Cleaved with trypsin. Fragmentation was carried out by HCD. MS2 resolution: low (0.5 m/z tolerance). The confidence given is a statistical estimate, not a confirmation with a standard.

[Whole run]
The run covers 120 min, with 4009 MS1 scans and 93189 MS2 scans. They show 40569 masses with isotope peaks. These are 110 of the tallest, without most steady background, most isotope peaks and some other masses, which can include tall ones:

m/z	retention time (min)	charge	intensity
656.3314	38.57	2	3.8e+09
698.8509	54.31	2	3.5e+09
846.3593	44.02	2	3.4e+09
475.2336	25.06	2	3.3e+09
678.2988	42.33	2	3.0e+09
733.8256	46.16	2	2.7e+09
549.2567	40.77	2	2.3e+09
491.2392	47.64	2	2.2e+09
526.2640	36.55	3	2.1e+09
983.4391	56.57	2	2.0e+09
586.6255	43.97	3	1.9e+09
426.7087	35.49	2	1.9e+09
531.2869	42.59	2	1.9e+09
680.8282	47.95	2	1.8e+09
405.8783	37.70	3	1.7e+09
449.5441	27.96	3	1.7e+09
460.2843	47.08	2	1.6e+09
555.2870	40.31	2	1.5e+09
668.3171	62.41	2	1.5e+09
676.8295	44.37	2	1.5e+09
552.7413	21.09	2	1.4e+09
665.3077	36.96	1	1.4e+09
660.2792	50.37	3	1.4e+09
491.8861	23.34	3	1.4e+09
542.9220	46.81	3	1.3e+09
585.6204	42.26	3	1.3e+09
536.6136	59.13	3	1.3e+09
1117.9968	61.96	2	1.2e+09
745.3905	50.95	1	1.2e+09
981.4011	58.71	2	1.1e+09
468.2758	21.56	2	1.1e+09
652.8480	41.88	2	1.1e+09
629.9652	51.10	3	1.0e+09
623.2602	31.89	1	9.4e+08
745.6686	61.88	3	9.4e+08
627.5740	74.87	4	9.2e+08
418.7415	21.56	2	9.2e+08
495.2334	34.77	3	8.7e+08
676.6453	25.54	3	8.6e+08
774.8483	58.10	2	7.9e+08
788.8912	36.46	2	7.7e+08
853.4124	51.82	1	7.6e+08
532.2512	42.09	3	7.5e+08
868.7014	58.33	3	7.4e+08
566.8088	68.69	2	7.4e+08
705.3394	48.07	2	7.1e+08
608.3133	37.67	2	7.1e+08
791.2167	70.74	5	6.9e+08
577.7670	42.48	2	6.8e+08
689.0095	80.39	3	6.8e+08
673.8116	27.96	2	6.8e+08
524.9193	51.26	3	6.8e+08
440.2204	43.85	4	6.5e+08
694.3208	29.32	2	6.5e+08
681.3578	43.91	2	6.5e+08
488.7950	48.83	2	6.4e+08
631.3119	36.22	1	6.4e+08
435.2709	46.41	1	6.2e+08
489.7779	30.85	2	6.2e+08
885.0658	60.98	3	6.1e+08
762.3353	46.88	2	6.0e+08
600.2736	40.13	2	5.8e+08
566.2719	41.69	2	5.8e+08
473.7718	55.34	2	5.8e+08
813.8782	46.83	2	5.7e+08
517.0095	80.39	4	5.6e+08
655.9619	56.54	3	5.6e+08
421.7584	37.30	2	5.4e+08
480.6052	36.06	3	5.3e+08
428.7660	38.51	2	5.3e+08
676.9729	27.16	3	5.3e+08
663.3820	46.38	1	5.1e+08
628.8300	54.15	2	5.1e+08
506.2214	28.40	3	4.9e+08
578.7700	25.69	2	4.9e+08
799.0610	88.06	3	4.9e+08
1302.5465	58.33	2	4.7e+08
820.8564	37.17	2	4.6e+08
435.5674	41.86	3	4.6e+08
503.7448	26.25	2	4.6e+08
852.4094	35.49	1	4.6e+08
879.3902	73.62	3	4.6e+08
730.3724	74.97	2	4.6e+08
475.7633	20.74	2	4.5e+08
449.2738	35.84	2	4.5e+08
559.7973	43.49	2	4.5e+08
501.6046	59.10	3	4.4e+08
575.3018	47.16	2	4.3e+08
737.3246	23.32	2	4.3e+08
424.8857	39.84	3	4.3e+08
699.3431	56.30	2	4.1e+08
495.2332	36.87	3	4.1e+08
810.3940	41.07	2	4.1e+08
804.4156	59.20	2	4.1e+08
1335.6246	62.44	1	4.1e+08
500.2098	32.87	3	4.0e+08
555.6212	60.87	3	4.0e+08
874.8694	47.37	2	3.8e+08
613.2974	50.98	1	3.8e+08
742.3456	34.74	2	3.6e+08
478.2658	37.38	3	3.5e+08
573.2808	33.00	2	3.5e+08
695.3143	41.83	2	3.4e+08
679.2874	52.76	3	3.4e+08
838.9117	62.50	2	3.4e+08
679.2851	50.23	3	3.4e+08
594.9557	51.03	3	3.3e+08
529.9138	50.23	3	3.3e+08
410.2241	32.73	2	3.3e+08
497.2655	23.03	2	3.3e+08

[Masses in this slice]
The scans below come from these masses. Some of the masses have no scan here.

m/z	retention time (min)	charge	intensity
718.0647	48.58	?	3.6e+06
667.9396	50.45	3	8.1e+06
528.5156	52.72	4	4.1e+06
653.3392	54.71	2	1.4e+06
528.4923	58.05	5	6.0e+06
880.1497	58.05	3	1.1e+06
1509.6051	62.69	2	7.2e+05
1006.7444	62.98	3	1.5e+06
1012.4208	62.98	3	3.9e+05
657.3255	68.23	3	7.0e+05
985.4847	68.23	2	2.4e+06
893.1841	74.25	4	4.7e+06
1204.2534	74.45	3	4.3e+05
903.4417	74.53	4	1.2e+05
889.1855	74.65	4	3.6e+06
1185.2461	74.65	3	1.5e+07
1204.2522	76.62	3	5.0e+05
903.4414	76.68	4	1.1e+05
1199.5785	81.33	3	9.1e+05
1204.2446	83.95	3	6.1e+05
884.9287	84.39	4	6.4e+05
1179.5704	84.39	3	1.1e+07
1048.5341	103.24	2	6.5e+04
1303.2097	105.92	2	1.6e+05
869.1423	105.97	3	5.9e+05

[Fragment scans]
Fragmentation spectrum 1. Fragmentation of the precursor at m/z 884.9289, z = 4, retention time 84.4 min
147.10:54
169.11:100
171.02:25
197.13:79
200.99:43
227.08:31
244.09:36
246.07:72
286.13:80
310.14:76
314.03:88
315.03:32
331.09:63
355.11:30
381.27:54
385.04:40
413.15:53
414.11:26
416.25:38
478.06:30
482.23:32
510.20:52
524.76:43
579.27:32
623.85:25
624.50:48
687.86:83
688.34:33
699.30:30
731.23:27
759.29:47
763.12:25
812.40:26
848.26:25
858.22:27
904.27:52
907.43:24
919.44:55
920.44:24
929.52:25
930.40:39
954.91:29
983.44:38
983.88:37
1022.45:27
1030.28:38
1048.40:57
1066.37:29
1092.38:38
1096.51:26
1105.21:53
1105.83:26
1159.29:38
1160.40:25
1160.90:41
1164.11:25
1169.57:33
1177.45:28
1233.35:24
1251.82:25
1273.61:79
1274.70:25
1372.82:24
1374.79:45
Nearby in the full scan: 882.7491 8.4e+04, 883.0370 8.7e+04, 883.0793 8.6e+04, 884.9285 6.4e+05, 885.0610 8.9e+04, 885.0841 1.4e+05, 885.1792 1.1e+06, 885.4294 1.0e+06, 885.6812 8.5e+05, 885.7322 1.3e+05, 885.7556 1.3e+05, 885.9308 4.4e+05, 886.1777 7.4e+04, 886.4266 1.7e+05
Best match: C[+39.9949]GLVPVLAENYENEGTGC[+57.0215]TDTPEKGYLAVAVVK
Certainty: 75%
Fragment assignments: b3 at 314.03, y13++ at 687.86, a3 at 286.13, y12 at 1273.61, y2 at 246.07, y20++ at 1048.40, y9 at 919.44, y1 at 147.10, y21++ at 1105.21, b4 at 413.15, b5 at 510.20, y13 at 1374.79, b2 at 200.99, y19++ at 983.44, y4 at 416.25, y22++ at 1169.57, y7 or y20+++ at 699.30, y18++ at 954.91, y21-NH3++ or y21-H2O++ at 1096.51, y12 iso1 at 1274.70, y9 iso1 at 920.44, y25++ at 1372.82

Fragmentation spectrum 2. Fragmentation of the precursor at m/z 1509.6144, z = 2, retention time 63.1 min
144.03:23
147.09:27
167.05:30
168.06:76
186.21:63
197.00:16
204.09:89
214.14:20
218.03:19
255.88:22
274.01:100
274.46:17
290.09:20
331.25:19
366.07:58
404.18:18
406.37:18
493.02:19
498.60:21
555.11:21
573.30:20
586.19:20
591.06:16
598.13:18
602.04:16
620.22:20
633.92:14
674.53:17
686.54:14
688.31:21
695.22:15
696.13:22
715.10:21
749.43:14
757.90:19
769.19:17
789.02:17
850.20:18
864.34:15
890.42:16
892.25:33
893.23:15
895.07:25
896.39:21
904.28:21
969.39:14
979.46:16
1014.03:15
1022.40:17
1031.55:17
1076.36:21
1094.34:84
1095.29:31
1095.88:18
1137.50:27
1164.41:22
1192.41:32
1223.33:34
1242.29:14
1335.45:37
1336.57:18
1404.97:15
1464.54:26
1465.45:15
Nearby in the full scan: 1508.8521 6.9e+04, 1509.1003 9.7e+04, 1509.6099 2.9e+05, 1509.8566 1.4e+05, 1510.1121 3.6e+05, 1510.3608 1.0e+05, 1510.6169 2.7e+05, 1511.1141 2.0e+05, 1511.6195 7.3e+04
Best match: C[+39.9949]DRWSGFSDGAIEC[+57.0215]ETAENTEEC[+57.0215]IAK
Certainty: 70%
Fragment assignments: b9 at 1094.34, b12 at 1335.45, b7 at 892.25, b9 iso1 at 1095.29, y1 at 147.09, y20++ at 1137.50, b13 at 1464.54, y10 at 1164.41, b9-H2O or y9-NH3 at 1076.36, b5 at 688.31, y5 at 620.22, y2 at 218.03, y3 at 331.25, y7 at 850.20, b12 iso1 at 1336.57, b7 iso1 at 893.23, a7 at 864.34, b13 iso1 at 1465.45, y6 at 749.43

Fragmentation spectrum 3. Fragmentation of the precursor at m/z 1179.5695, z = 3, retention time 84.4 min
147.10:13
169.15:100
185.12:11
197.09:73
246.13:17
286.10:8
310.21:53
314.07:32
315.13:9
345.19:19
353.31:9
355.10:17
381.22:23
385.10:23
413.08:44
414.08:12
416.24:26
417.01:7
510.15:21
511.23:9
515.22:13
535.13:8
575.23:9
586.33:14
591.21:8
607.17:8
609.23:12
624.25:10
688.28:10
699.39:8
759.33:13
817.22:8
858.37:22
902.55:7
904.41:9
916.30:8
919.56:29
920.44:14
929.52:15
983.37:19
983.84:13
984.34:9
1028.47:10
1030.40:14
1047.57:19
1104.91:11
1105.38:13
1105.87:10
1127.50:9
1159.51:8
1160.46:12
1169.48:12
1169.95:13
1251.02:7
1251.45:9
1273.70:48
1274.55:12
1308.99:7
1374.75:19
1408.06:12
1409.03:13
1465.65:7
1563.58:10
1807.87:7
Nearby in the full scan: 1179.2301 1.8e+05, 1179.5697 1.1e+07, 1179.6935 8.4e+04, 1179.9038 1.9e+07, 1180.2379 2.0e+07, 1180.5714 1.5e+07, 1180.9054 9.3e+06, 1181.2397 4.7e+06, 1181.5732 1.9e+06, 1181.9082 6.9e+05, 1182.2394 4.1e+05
Best match: C[+39.9949]GLVPVLAENYENEGTGC[+57.0215]TDTPEKGYLAVAVVK
Certainty: 70%
Fragment assignments: y12 at 1273.70, b4 at 413.08, b3 at 314.07, y9 at 919.56, y4 at 416.24, a4 at 385.10, b5 at 510.15, y19++ at 983.37, y10 at 1047.57, y13 at 1374.75, y3 at 345.19, y2 at 246.13, y6 at 586.33, y9 iso1 at 920.44, y22++ at 1169.95, y21++ at 1105.38, y5 at 515.22, y1 at 147.10, y22-H2O++ at 1160.46, y26++ at 1408.06, b6 at 609.23, b4 iso1 at 414.08, y12 iso1 at 1274.55, y23++ at 1251.45, b5 iso1 at 511.23, y17++ or b9-H2O at 904.41, y11-NH3 at 1159.51, a3 at 286.10, y7 at 699.39, b6-H2O at 591.21, y9-NH3 at 902.55, y17 at 1807.87

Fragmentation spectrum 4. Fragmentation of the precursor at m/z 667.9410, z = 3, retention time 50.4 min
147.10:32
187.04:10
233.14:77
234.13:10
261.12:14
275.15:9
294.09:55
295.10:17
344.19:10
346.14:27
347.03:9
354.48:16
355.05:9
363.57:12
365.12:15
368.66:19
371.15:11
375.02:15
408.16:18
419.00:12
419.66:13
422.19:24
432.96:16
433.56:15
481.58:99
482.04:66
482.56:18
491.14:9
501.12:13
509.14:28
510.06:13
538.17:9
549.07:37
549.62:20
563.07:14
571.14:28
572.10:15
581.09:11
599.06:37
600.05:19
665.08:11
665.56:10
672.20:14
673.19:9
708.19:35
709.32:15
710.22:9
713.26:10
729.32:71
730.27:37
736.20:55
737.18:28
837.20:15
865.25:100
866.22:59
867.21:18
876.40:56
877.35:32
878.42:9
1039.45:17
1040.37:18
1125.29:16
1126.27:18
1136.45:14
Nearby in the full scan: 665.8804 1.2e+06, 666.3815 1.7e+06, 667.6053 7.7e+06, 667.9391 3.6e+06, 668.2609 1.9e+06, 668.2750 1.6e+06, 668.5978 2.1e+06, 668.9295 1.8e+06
Best match: [+43.0058]-C[+57.0215]AC[+57.0215]SSQEPYFGYSGAFK
Certainty: 65%
Fragment assignments: y7 at 729.32, b8++ at 482.04, y8 at 876.40, y2 at 294.09, y7 iso1 at 730.27, y1 at 147.10, y8 iso1 at 877.35, y5 at 509.14, y4 at 422.19, b9 at 1126.27, y9 at 1039.45, y3 or y7++ at 365.12, y6 at 672.20, y10 at 1136.45, y5 iso1 at 510.06, a5 at 581.09, b2 at 275.15

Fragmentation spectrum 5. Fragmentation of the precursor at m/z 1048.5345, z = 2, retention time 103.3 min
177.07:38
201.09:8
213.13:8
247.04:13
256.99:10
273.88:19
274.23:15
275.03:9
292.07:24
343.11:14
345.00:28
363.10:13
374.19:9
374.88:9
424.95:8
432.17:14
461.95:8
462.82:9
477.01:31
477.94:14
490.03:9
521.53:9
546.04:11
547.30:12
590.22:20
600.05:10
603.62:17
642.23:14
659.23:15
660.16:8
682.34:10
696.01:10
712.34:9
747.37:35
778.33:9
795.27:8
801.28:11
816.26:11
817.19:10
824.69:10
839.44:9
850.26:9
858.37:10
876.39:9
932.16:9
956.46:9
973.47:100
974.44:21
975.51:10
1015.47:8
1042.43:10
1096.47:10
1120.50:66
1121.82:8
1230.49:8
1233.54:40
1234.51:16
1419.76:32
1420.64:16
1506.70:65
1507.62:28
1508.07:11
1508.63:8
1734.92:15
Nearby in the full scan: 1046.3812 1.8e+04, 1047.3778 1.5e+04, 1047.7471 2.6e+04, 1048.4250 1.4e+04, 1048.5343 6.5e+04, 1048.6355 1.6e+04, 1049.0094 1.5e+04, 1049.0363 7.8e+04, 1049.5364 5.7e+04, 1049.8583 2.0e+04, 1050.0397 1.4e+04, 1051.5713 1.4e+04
Best match: [+57.0215]-FSANLSWLFPELSGFPAR
Certainty: 75%
Fragment assignments: y9 at 973.47, y10 at 1120.50, y13 at 1506.70, y11 at 1233.54, a1 at 177.07, y7 at 747.37, y12 at 1419.76, b4 at 477.01, y13 iso1 at 1507.62, b3-H2O at 345.00, b2 at 292.07, y9 iso1 at 974.44, b5 at 590.22, y11 iso1 at 1234.51, y12 iso1 at 1420.64, b6-H2O at 659.23, y3 at 343.11, b3 at 363.10, y5 at 547.30, y8-H2O or y15-H2O++ at 858.37, y9-NH3 at 956.46, y8 at 876.39

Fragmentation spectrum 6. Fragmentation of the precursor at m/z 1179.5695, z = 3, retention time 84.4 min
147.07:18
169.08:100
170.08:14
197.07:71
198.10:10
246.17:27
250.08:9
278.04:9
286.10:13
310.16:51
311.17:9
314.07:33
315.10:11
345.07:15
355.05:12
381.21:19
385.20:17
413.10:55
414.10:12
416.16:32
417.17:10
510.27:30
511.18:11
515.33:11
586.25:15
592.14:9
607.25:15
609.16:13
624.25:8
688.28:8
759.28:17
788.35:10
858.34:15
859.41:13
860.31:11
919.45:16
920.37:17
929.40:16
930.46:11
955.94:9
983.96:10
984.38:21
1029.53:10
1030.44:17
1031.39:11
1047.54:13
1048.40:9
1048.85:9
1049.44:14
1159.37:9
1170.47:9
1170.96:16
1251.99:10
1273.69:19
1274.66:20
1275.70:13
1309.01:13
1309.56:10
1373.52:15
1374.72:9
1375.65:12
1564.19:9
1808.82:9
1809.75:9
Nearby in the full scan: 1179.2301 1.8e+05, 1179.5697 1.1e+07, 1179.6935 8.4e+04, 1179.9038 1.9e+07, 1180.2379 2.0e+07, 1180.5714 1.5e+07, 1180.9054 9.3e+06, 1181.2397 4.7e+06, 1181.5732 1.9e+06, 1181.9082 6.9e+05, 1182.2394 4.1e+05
Best match: C[+39.9949]GLVPVLAENYENEGTGC[+57.0215]TDTPEKGYLAVAVVK
Certainty: 70%
Fragment assignments: b4 at 413.10, b3 at 314.07, y4 at 416.16, b5 at 510.27, y2 at 246.17, y12 at 1273.69, y1 at 147.07, a4 at 385.20, y9 at 919.45, y3 at 345.07, y6 at 586.25, a3 at 286.10, y10 at 1047.54, b6 at 609.16, b4 iso1 at 414.10, y5 at 515.33, b5 iso1 at 511.18, b24++ at 1309.56, y4 iso1 at 417.17, y19++ at 983.96, y10-H2O at 1029.53, y10 iso1 at 1048.40

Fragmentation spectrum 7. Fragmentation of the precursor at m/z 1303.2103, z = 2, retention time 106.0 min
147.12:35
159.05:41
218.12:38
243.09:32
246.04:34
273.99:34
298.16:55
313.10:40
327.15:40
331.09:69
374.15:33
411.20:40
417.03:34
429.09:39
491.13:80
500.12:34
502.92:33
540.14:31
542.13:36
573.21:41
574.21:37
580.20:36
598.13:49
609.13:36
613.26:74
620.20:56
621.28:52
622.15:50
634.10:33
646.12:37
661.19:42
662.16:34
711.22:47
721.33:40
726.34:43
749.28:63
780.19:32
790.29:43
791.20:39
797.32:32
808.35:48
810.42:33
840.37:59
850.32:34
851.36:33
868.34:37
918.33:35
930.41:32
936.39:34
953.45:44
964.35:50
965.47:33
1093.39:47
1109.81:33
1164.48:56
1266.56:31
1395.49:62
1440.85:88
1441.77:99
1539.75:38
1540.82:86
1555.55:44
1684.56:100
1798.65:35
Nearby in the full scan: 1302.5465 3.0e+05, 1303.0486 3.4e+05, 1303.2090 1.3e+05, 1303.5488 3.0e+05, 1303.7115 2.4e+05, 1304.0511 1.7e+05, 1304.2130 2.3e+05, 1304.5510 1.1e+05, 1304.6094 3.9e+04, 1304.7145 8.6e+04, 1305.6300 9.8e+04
Best match: NADPAELELIVPSPAFILAAESLPK
Certainty: 90%
Fragment assignments: y14 iso1 at 1441.77, y14 at 1440.85, b8 at 840.37, b6 at 598.13, b7 at 711.22, b9 at 953.45, y5 at 573.21, y15 at 1539.75, b6-H2O at 580.20, y1 at 147.12, b9-NH3 at 936.39

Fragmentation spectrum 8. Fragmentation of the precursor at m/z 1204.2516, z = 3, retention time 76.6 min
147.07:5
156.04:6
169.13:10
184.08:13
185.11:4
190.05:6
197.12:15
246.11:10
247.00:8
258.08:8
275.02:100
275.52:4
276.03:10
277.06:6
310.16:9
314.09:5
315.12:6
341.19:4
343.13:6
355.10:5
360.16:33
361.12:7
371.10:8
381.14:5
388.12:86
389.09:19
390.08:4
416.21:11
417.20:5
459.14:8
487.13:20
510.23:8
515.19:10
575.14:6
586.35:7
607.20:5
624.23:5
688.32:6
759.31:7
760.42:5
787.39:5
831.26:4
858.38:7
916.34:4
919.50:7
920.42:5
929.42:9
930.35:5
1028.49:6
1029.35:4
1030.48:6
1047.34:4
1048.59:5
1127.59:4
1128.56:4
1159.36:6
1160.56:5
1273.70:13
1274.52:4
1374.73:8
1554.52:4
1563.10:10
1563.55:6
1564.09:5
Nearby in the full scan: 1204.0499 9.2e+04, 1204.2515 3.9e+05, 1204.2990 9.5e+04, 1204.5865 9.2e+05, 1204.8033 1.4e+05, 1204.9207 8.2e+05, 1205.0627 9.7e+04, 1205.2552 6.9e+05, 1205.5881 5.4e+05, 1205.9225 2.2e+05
Best match: [+57.0215]-C[+57.0215]GLVPVLAENYENEGTGC[+57.0215]TDTPEKGYLAVAVVK
Certainty: 40%
Fragment assignments: b2 at 275.02, b3 at 388.12, a3 at 360.16, b4 at 487.13, b3 iso1 at 389.09, y12 at 1273.70, y4 at 416.21, y2 at 246.11, y5 at 515.19, y29++ at 1563.10, a4 at 459.14, y13 at 1374.73, y9 at 919.50, y6 at 586.35, y10-NH3 at 1030.48, a1 at 190.05, y9 iso1 at 920.42, y1 at 147.07, y12 iso1 at 1274.52

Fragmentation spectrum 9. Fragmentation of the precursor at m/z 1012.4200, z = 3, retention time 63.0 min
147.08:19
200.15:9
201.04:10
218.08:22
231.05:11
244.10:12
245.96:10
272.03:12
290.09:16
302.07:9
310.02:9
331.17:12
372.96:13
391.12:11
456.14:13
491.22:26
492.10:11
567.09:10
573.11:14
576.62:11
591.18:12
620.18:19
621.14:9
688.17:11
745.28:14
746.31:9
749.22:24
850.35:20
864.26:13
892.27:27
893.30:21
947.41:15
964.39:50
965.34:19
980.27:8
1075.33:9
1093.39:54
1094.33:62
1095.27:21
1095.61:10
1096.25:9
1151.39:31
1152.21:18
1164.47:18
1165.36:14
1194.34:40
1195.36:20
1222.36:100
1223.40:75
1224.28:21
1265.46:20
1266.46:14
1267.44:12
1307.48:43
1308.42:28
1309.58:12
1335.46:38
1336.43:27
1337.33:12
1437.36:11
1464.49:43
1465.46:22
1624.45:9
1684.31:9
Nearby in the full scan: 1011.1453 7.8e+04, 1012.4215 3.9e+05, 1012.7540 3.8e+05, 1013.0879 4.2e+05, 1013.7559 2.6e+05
Best match: C[+57.0215]DRWSGFSDGAIEC[+57.0215]ETAENTEEC[+57.0215]IAK
Certainty: 90%
Fragment assignments: b11-NH3 at 1222.36, b11-NH3 iso1 at 1223.40, b9-NH3 at 1094.33, y9 at 1093.39, y8 at 964.39, b12-NH3 at 1335.46, b10-NH3 at 1151.39, b7-NH3 at 892.27, b12-NH3 iso1 at 1336.43, y4 at 491.22, y6 at 749.22, y2 at 218.08, b9-NH3 iso1 at 1095.27, y7 at 850.35, y11 at 1265.46, y5 or b11++ at 620.18, y8 iso1 at 965.34, y1 at 147.08, y10 at 1164.47, b10-NH3 iso1 at 1152.21, y8-NH3 at 947.41, y10 iso1 at 1165.36, y11 iso1 at 1266.46, b6-NH3 at 745.28, y3 at 331.17, b5-NH3 at 688.17, y4 iso1 at 492.10, y2-NH3 at 201.04, y9-H2O at 1075.33, y2-H2O at 200.15, b4++ at 310.02

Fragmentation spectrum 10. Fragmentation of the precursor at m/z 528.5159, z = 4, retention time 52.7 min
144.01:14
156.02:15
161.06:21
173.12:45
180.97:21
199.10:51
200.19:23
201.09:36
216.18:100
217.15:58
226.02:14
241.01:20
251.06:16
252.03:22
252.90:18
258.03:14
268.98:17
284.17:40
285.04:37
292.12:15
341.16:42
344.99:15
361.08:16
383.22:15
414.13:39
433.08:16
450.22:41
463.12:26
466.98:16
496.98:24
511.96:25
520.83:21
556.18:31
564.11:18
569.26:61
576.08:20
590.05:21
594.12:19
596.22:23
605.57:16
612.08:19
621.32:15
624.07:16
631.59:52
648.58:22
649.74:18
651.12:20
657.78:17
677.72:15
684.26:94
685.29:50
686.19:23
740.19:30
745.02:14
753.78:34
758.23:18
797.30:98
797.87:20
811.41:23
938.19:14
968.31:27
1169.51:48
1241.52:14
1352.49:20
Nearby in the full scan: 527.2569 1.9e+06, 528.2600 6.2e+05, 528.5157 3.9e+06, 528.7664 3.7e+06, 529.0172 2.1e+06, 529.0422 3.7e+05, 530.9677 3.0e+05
Best match: LSQEFHSLEDKLDLDH[+57.0215]K
Certainty: 50%
Not ruled out: LSQEFHSLEDKLDLD[+57.0215]HK (confidence 20%)
The doubt is over which residue is modified.
Fragment assignments, assuming the first: y6 at 797.30, y5 at 684.26, y4 at 569.26, y9 at 1169.51, a2 at 173.12, y2 at 341.16, b2 at 201.09, y12++ at 753.78, b7-H2O at 811.41, y8++ at 520.83, b10++ at 594.12, b11++ at 657.78, y12-H2O++ at 745.02

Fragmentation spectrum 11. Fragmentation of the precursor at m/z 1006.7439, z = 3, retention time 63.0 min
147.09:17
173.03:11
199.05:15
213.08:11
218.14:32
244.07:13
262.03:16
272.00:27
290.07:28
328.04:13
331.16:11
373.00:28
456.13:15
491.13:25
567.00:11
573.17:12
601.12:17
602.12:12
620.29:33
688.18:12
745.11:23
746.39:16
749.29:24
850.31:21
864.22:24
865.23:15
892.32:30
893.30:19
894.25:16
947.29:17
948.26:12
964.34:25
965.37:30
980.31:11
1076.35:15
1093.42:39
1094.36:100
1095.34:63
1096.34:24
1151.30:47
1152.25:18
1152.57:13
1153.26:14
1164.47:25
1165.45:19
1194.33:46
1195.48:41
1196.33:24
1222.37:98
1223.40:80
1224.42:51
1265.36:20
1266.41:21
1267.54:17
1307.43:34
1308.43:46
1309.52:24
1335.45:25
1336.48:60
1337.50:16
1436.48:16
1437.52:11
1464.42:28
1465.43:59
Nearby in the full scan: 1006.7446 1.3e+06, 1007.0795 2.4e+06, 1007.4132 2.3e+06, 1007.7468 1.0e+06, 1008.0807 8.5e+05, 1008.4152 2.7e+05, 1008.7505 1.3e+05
Against scan 9, the neutral mass is about 17.03 Da lighter. The peaks in common include scan 9's y3, y4, y6, y7, y8, y9, y10 and y11.
Best match: C[+39.9949]DRWSGFSDGAIEC[+57.0215]ETAENTEEC[+57.0215]IAK
Certainty: 70%
Fragment assignments: b9 at 1094.36, b11 at 1222.37, b11 iso1 at 1223.40, b9 iso1 at 1095.34, b10 at 1151.30, y9 at 1093.42, y5 at 620.29, y2 at 218.14, b7 at 892.32, b6++ at 373.00, b13 at 1464.42, y8 at 964.34, b12 at 1335.45, y4 at 491.13, y10 at 1164.47, y6 at 749.29, b6 at 745.11, y7 at 850.31, y11 at 1265.36, b7 iso1 at 893.30, y10 iso1 at 1165.45, b10 iso1 at 1152.25, b4 at 601.12, y8-NH3 at 947.29, y1 at 147.09, b25++ at 1436.48, b5 at 688.18, a4 at 573.17, y8-NH3 iso1 at 948.26, y3 at 331.16

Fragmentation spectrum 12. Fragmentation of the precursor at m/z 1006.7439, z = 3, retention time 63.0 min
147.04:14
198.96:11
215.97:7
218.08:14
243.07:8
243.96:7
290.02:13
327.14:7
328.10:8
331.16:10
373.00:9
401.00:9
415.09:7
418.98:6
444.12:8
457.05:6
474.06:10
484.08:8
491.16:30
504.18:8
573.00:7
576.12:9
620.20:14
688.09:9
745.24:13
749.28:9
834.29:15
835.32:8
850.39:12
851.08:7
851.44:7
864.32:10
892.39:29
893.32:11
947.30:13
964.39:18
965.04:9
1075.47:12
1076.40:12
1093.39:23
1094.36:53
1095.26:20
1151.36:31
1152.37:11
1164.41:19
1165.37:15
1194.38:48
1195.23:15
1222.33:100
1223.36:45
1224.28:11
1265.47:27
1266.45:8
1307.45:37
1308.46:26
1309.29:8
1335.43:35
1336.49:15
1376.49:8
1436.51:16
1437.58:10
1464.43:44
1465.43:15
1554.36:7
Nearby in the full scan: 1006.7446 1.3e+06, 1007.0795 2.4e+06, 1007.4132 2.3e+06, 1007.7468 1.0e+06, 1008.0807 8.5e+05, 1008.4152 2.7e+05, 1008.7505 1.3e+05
Compared with scan 9, the neutral mass is about 17.03 Da lighter. The peaks in common include scan 9's y3, y4, y6, y7, y8, y9, y10 and y11.
Best match: C[+39.9949]DRWSGFSDGAIEC[+57.0215]ETAENTEEC[+57.0215]IAK
Certainty: 70%
Fragment assignments: b11 at 1222.33, b9 at 1094.36, a11 at 1194.38, b11 iso1 at 1223.36, b13 at 1464.43, a12 at 1307.45, b12 at 1335.43, b10 at 1151.36, y4 at 491.16, b7 at 892.39, y11 at 1265.47, y9 at 1093.39, b9 iso1 at 1095.26, y10 at 1164.41, y8 at 964.39, b25++ at 1436.51, b12 iso1 at 1336.49, b13 iso1 at 1465.43, y10 iso1 at 1165.37, y1 at 147.04, y2 at 218.08, y5 at 620.20, b6 at 745.24, y8-NH3 at 947.30, y9-H2O at 1075.47, y7 at 850.39, b7 iso1 at 893.32, b10 iso1 at 1152.37, y3 at 331.16, b10++ at 576.12, b6++ at 373.00, b5 at 688.09, y6 at 749.28, y11 iso1 at 1266.45, y12-H2O at 1376.49, b3 at 415.09

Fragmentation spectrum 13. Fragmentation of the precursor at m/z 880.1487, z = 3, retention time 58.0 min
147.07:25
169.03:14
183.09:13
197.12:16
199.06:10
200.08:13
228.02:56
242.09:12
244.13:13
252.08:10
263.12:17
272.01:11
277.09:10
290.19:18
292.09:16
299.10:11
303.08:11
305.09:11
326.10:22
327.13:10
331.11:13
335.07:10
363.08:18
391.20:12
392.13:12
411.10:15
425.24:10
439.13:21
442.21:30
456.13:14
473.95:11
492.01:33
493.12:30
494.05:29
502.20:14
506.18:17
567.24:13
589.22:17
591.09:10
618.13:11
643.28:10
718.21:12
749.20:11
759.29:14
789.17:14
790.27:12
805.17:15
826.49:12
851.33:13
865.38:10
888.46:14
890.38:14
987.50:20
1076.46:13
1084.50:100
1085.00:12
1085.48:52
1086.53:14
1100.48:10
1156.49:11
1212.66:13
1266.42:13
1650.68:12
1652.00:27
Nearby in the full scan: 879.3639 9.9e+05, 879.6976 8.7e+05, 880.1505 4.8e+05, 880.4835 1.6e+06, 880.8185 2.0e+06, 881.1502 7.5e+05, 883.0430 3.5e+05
Best match: GGLVYEAGLKPNNLKPVVAEFHGTK
Certainty: 99%
Fragment assignments: y10 at 1084.50, b3 at 228.02, y4 at 442.21, y1 at 147.07, y9 at 987.50, y5 at 589.22, y16++ at 890.38, y8 at 888.46, a3 at 200.08, y11 at 1212.66, y6 at 718.21, y21++ at 1156.49, y3 at 305.09, a4 at 299.10, y4-NH3 at 425.24

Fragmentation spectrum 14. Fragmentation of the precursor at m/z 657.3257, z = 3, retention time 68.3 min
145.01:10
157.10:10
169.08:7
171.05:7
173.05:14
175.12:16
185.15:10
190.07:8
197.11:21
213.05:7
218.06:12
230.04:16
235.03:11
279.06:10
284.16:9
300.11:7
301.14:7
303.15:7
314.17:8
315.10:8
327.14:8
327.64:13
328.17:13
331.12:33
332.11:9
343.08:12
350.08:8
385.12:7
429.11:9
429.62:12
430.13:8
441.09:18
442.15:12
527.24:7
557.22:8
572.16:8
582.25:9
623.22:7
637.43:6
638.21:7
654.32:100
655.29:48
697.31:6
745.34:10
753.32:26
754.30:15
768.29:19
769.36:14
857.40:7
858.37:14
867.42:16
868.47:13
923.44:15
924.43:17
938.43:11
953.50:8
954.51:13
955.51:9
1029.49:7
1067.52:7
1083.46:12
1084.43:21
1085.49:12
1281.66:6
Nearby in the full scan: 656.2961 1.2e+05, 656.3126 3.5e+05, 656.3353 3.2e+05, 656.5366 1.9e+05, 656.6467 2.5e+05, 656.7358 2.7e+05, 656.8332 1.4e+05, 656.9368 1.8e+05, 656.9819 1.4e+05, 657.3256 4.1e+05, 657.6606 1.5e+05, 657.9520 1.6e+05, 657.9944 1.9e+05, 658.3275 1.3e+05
Best match: YDALEIFAGSGTSGQQLGR
Certainty: 90%
Fragment assignments: y1 at 175.12, b8 at 923.44, y3++ at 173.05, y3-NH3 at 328.17, y1-H2O at 157.10, y7 at 745.34, b2 at 279.06, y3-H2O at 327.14, b3 at 350.08, y5++ at 301.14, y11-H2O at 1029.49, b10 at 1067.52

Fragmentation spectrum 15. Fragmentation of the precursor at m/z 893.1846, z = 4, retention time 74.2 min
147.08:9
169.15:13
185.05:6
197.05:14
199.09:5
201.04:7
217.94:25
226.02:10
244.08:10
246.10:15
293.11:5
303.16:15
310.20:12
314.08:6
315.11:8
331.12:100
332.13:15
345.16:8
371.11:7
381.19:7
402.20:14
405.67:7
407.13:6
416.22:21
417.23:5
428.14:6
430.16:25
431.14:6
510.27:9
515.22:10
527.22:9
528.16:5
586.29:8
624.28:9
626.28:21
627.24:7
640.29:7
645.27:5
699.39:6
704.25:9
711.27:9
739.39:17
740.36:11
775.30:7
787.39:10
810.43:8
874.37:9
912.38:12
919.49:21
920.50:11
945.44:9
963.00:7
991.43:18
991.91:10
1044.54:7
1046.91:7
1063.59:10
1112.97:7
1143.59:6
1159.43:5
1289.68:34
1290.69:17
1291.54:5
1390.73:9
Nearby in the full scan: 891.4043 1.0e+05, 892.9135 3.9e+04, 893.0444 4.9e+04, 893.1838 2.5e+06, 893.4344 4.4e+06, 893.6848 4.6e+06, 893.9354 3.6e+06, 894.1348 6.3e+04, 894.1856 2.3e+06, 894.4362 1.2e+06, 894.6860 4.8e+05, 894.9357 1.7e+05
Best match: C[+57.0215]GLVPVLAENYENEGTGC[+57.0215]TDTP[+15.9949]EKGYLAVAVVK
Certainty: 70%
Fragment assignments: b3 at 331.12, y12 at 1289.68, b4 at 430.16, b2 at 217.94, y4 at 416.22, y9 at 919.49, b6 at 626.28, y19++ at 991.43, y12 iso1 at 1290.69, b7 at 739.39, y2 at 246.10, a3 at 303.16, a4 at 402.20, y17++ at 912.38, y9 iso1 at 920.50, y5 at 515.22, y1 at 147.08, b16++ at 874.37, y13 at 1390.73, b5 at 527.22, y20+++ at 704.25, y3 at 345.16, y6 at 586.29, b8 at 810.43, b8++ at 405.67, y21++ at 1112.97, y18++ at 963.00, b6 iso1 at 627.24, y20-H2O++ at 1046.91, y7 at 699.39, b4 iso1 at 431.14, y12++ at 645.27, y4 iso1 at 417.23

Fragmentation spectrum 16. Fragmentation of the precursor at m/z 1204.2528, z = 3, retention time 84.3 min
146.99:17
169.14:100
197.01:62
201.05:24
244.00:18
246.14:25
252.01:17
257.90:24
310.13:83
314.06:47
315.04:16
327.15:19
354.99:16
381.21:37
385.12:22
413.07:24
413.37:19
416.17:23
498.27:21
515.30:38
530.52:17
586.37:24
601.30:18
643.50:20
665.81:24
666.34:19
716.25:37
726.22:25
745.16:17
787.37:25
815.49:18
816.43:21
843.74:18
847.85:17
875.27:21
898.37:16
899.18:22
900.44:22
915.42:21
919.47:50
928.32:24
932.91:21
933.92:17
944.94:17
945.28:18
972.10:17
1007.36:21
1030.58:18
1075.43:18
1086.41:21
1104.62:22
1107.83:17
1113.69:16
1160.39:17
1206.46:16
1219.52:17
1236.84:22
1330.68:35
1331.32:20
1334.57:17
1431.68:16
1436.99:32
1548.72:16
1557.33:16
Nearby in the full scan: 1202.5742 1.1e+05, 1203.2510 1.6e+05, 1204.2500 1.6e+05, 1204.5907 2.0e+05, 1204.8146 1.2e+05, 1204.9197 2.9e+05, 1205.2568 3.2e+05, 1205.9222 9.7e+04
Best match: C[+57.0215]GLVPVLAENYENEGTGC[+57.0215]TDTPEK[+57.0215]GYLAVAVVK
Certainty: 30%
Not ruled out: C[+57.0215]GLVPVLAENYENEGTGC[+57.0215]TDTPE[+57.0215]KGYLAVAVVK (confidence 10%)
The doubt is over which residue is modified.
Fragment assignments, assuming the first: y9 at 919.47, y5 at 515.30, y13++ at 716.25, y12 at 1330.68, y26++ at 1436.99, y2 at 246.14, y6 at 586.37, y12++ at 665.81, y4 at 416.17, y10 at 1104.62, y5-NH3 at 498.27, y17++ at 932.91, y3-H2O at 327.15, y1 at 146.99, y13 or a13 at 1431.68, b28++ at 1548.72

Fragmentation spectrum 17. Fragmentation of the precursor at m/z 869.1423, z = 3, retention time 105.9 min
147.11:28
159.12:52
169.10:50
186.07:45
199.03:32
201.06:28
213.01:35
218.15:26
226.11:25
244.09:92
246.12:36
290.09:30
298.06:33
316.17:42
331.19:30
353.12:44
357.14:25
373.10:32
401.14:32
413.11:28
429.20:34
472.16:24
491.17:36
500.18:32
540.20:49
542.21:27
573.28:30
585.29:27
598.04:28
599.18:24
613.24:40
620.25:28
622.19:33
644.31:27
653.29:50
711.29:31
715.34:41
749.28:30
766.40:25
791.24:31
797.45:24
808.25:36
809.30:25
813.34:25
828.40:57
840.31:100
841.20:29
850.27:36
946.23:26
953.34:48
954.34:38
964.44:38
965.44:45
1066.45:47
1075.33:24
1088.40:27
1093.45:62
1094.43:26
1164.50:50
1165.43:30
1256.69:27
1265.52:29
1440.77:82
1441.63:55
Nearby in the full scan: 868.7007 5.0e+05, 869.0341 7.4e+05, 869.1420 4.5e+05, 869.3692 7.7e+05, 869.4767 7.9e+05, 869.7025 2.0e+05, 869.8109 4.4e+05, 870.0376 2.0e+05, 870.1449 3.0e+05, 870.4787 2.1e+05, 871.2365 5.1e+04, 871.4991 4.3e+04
The same neutral mass as scan 7, at another charge and at about the same time. Shared peaks include that scan's b7, b8, b9, y1, y5 and y14.
Best match: NADPAELELIVPSPAFILAAESLPK
Certainty: 99%
Fragment assignments: b8 at 840.31, y2 at 244.09, y14 at 1440.77, y8 at 828.40, y14 iso1 at 1441.63, b9 at 953.34, b10 at 1066.45, b2 at 186.07, y7 at 715.34, b7 at 711.29, y5 at 573.28, b8 iso1 at 841.20, y1 at 147.11, y12-NH3++ or y12-H2O++ at 620.25, y12 at 1256.69, y6 at 644.31, b18++ at 946.23, y2-H2O at 226.11, y3 at 357.14

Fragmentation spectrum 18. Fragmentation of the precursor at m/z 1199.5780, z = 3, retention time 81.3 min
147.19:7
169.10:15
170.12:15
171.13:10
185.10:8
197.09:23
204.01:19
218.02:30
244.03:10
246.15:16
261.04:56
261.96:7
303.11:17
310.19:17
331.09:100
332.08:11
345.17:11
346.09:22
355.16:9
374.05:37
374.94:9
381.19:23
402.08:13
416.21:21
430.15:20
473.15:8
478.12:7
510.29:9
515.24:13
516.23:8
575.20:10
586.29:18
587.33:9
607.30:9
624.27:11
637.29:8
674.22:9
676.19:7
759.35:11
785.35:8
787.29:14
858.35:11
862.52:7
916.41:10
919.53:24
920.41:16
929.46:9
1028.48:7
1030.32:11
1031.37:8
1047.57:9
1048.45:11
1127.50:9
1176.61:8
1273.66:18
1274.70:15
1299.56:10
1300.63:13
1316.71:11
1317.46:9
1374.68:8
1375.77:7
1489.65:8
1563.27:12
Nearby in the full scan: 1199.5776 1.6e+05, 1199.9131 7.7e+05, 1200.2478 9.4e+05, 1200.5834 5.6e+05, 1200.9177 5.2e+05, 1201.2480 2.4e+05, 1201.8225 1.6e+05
Best match: [+43.0058]-C[+57.0215]GLVPVLAENYENEGTGC[+57.0215]TDTPEKGYLAVAVVK
Certainty: 75%
Fragment assignments: b2 at 261.04, b3 at 374.05, y9 at 919.53, a3 at 346.09, y4 at 416.21, b1 at 204.01, y12 at 1273.66, y6 at 586.29, y2 at 246.15, y9 iso1 at 920.41, y12 iso1 at 1274.70, y5 at 515.24, y3 at 345.17, y20++ at 1048.45, y24-NH3++ or y24-H2O++ at 1299.56, y10 at 1047.57, y6 iso1 at 587.33, b3 iso1 at 374.94, y13 at 1374.68, y14 at 1489.65, y11 at 1176.61, b4 at 473.15, y1 at 147.19, y8 at 862.52, y13 iso1 at 1375.77

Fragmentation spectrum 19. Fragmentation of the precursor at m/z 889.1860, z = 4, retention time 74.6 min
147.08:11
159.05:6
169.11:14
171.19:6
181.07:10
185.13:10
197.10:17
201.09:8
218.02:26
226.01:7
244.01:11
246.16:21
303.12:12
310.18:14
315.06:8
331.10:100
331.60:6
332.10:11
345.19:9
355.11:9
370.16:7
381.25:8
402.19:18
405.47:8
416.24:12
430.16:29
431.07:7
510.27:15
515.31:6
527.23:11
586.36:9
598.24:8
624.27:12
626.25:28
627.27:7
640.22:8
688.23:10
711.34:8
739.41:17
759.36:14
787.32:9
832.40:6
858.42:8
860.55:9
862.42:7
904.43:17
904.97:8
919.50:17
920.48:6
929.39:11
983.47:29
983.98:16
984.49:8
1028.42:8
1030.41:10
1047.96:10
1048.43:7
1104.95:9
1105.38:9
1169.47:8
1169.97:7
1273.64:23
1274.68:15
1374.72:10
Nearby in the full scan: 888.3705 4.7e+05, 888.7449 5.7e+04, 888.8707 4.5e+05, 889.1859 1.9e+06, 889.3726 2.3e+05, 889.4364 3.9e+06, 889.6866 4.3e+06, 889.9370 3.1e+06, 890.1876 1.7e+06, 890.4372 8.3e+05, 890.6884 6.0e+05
Best match: C[+57.0215]GLVPVLAENYENEGTGC[+57.0215]TDTPEKGYLAVAVVK
Certainty: 99%
Fragment assignments: b3 at 331.10, y19++ at 983.47, b4 at 430.16, b6 at 626.25, b2 at 218.02, y12 at 1273.64, y2 at 246.16, a4 at 402.19, b7 at 739.41, y17++ at 904.43, y9 at 919.50, y12 iso1 at 1274.68, a3 at 303.12, y4 at 416.24, b5 at 527.23, y1 at 147.08, y13 at 1374.72, y20++ at 1047.96, y21++ at 1105.38, y3 at 345.19, y6 at 586.36, a7 at 711.34, y22++ at 1169.47, b7++ at 370.16, b6 iso1 at 627.27, b4 iso1 at 431.07, y8 at 862.42, y9 iso1 at 920.48, y5 at 515.31

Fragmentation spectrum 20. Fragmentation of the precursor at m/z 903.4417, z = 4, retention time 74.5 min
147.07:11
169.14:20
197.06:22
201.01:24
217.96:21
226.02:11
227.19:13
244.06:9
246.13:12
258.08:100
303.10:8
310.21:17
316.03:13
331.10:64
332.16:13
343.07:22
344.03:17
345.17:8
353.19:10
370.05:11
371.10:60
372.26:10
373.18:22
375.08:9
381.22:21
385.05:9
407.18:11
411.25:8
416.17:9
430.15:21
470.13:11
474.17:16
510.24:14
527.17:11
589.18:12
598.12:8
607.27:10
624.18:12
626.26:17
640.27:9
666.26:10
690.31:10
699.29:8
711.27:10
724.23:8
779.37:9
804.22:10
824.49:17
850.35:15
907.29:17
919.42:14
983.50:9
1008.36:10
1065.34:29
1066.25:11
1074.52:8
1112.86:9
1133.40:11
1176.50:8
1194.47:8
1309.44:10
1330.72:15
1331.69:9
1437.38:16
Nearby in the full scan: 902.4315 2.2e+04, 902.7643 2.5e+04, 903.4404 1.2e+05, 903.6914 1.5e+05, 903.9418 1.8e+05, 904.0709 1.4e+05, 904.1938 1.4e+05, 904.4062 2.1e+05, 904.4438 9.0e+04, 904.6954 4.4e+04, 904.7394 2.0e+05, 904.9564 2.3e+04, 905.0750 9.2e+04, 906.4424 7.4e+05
Best match: unidentified

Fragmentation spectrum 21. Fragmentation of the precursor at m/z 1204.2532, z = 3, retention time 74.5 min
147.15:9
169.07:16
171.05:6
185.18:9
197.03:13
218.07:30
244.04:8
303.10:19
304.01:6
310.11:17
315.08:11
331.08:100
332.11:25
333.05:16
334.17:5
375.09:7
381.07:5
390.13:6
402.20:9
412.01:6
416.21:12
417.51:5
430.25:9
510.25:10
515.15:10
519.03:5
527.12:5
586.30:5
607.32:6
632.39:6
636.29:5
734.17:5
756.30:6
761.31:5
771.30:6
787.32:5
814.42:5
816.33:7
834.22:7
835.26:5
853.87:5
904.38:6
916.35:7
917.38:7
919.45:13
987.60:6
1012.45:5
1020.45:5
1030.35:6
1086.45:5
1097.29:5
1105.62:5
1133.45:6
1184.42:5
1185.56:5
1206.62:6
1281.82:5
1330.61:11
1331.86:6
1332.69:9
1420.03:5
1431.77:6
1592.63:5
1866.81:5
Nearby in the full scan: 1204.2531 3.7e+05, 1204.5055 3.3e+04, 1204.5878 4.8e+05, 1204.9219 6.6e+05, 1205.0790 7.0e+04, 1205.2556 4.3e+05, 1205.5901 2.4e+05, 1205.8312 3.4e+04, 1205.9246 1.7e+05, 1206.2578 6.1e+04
Best match: C[+57.0215]GLVPVLAENYENEGTGC[+57.0215]TDTPE[+57.0215]KGYLAVAVVK
Certainty: 20%
Not ruled out: C[+57.0215]GLVPVLAENYENEGTGC[+57.0215]TDTPEK[+57.0215]GYLAVAVVK (confidence 15%)
The doubt is over which residue is modified.
Fragment assignments, assuming the first: b3 at 331.08, b2 at 218.07, a3 at 303.10, y9 at 919.45, y4 at 416.21, y12 at 1330.61, y5 at 515.15, b5-NH3 at 510.25, b4 at 430.25, y1 at 147.15, a4 at 402.20, y16++ at 904.38, y13 at 1431.77, y21++ at 1133.45, y6 at 586.30, b5 at 527.12

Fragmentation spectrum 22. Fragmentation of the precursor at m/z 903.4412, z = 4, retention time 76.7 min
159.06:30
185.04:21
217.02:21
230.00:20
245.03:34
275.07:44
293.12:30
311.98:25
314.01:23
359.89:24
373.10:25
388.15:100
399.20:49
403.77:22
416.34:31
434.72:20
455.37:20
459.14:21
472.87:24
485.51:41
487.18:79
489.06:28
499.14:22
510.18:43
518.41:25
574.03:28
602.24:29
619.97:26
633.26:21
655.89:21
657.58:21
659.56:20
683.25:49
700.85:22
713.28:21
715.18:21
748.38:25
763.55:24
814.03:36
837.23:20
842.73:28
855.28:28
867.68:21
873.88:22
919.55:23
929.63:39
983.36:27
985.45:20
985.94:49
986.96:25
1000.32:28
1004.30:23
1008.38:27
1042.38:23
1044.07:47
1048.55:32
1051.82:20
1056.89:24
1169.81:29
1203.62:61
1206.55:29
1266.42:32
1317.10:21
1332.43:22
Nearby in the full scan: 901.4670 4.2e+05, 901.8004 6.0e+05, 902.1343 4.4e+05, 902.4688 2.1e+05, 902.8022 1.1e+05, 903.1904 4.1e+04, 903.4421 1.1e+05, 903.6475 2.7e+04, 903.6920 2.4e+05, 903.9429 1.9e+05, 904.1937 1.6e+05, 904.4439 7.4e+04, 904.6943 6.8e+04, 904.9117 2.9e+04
Best match: [+57.0215]-C[+57.0215]GLVPVLAENYENEGTGC[+57.0215]TDTPEKGYLAVAVVK
Certainty: 40%
Fragment assignments: b3 at 388.15, b4 at 487.18, b6 at 683.25, y4-NH3 or b7++ at 399.20, b2 at 275.07, y4 at 416.34, y22++ or b21++ at 1169.81, y19++ at 983.36, y9 at 919.55, y29+++ at 1042.38

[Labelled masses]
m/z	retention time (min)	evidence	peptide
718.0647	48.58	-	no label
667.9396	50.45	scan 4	[+43.0058]-C[+57.0215]AC[+57.0215]SSQEPYFGYSGAFK (uncertain)
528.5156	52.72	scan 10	LSQEFHSLEDKLDLDH[+57.0215]K (uncertain)
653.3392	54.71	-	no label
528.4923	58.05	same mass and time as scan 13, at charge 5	GGLVYEAGLKPNNLKPVVAEFHGTK
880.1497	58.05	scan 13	GGLVYEAGLKPNNLKPVVAEFHGTK
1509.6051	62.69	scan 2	C[+39.9949]DRWSGFSDGAIEC[+57.0215]ETAENTEEC[+57.0215]IAK (uncertain)
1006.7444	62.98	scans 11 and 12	C[+39.9949]DRWSGFSDGAIEC[+57.0215]ETAENTEEC[+57.0215]IAK (uncertain)
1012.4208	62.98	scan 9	C[+57.0215]DRWSGFSDGAIEC[+57.0215]ETAENTEEC[+57.0215]IAK
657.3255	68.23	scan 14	YDALEIFAGSGTSGQQLGR
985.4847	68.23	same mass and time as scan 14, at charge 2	YDALEIFAGSGTSGQQLGR
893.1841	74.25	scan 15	C[+57.0215]GLVPVLAENYENEGTGC[+57.0215]TDTP[+15.9949]EKGYLAVAVVK (uncertain)
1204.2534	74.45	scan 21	C[+57.0215]GLVPVLAENYENEGTGC[+57.0215]TDTPE[+57.0215]KGYLAVAVVK (only a guess)
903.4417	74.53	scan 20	no label
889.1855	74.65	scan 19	C[+57.0215]GLVPVLAENYENEGTGC[+57.0215]TDTPEKGYLAVAVVK
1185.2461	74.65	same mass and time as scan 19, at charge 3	C[+57.0215]GLVPVLAENYENEGTGC[+57.0215]TDTPEKGYLAVAVVK
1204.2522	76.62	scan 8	[+57.0215]-C[+57.0215]GLVPVLAENYENEGTGC[+57.0215]TDTPEKGYLAVAVVK (only a guess)
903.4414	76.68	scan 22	[+57.0215]-C[+57.0215]GLVPVLAENYENEGTGC[+57.0215]TDTPEKGYLAVAVVK (only a guess)
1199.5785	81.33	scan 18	[+43.0058]-C[+57.0215]GLVPVLAENYENEGTGC[+57.0215]TDTPEKGYLAVAVVK (uncertain)
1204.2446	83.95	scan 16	C[+57.0215]GLVPVLAENYENEGTGC[+57.0215]TDTPEK[+57.0215]GYLAVAVVK (only a guess)
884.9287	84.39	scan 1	C[+39.9949]GLVPVLAENYENEGTGC[+57.0215]TDTPEKGYLAVAVVK (uncertain)
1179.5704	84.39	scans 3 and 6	C[+39.9949]GLVPVLAENYENEGTGC[+57.0215]TDTPEKGYLAVAVVK (uncertain)
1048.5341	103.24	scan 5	[+57.0215]-FSANLSWLFPELSGFPAR (uncertain)
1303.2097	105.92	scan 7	NADPAELELIVPSPAFILAAESLPK
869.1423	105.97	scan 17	NADPAELELIVPSPAFILAAESLPK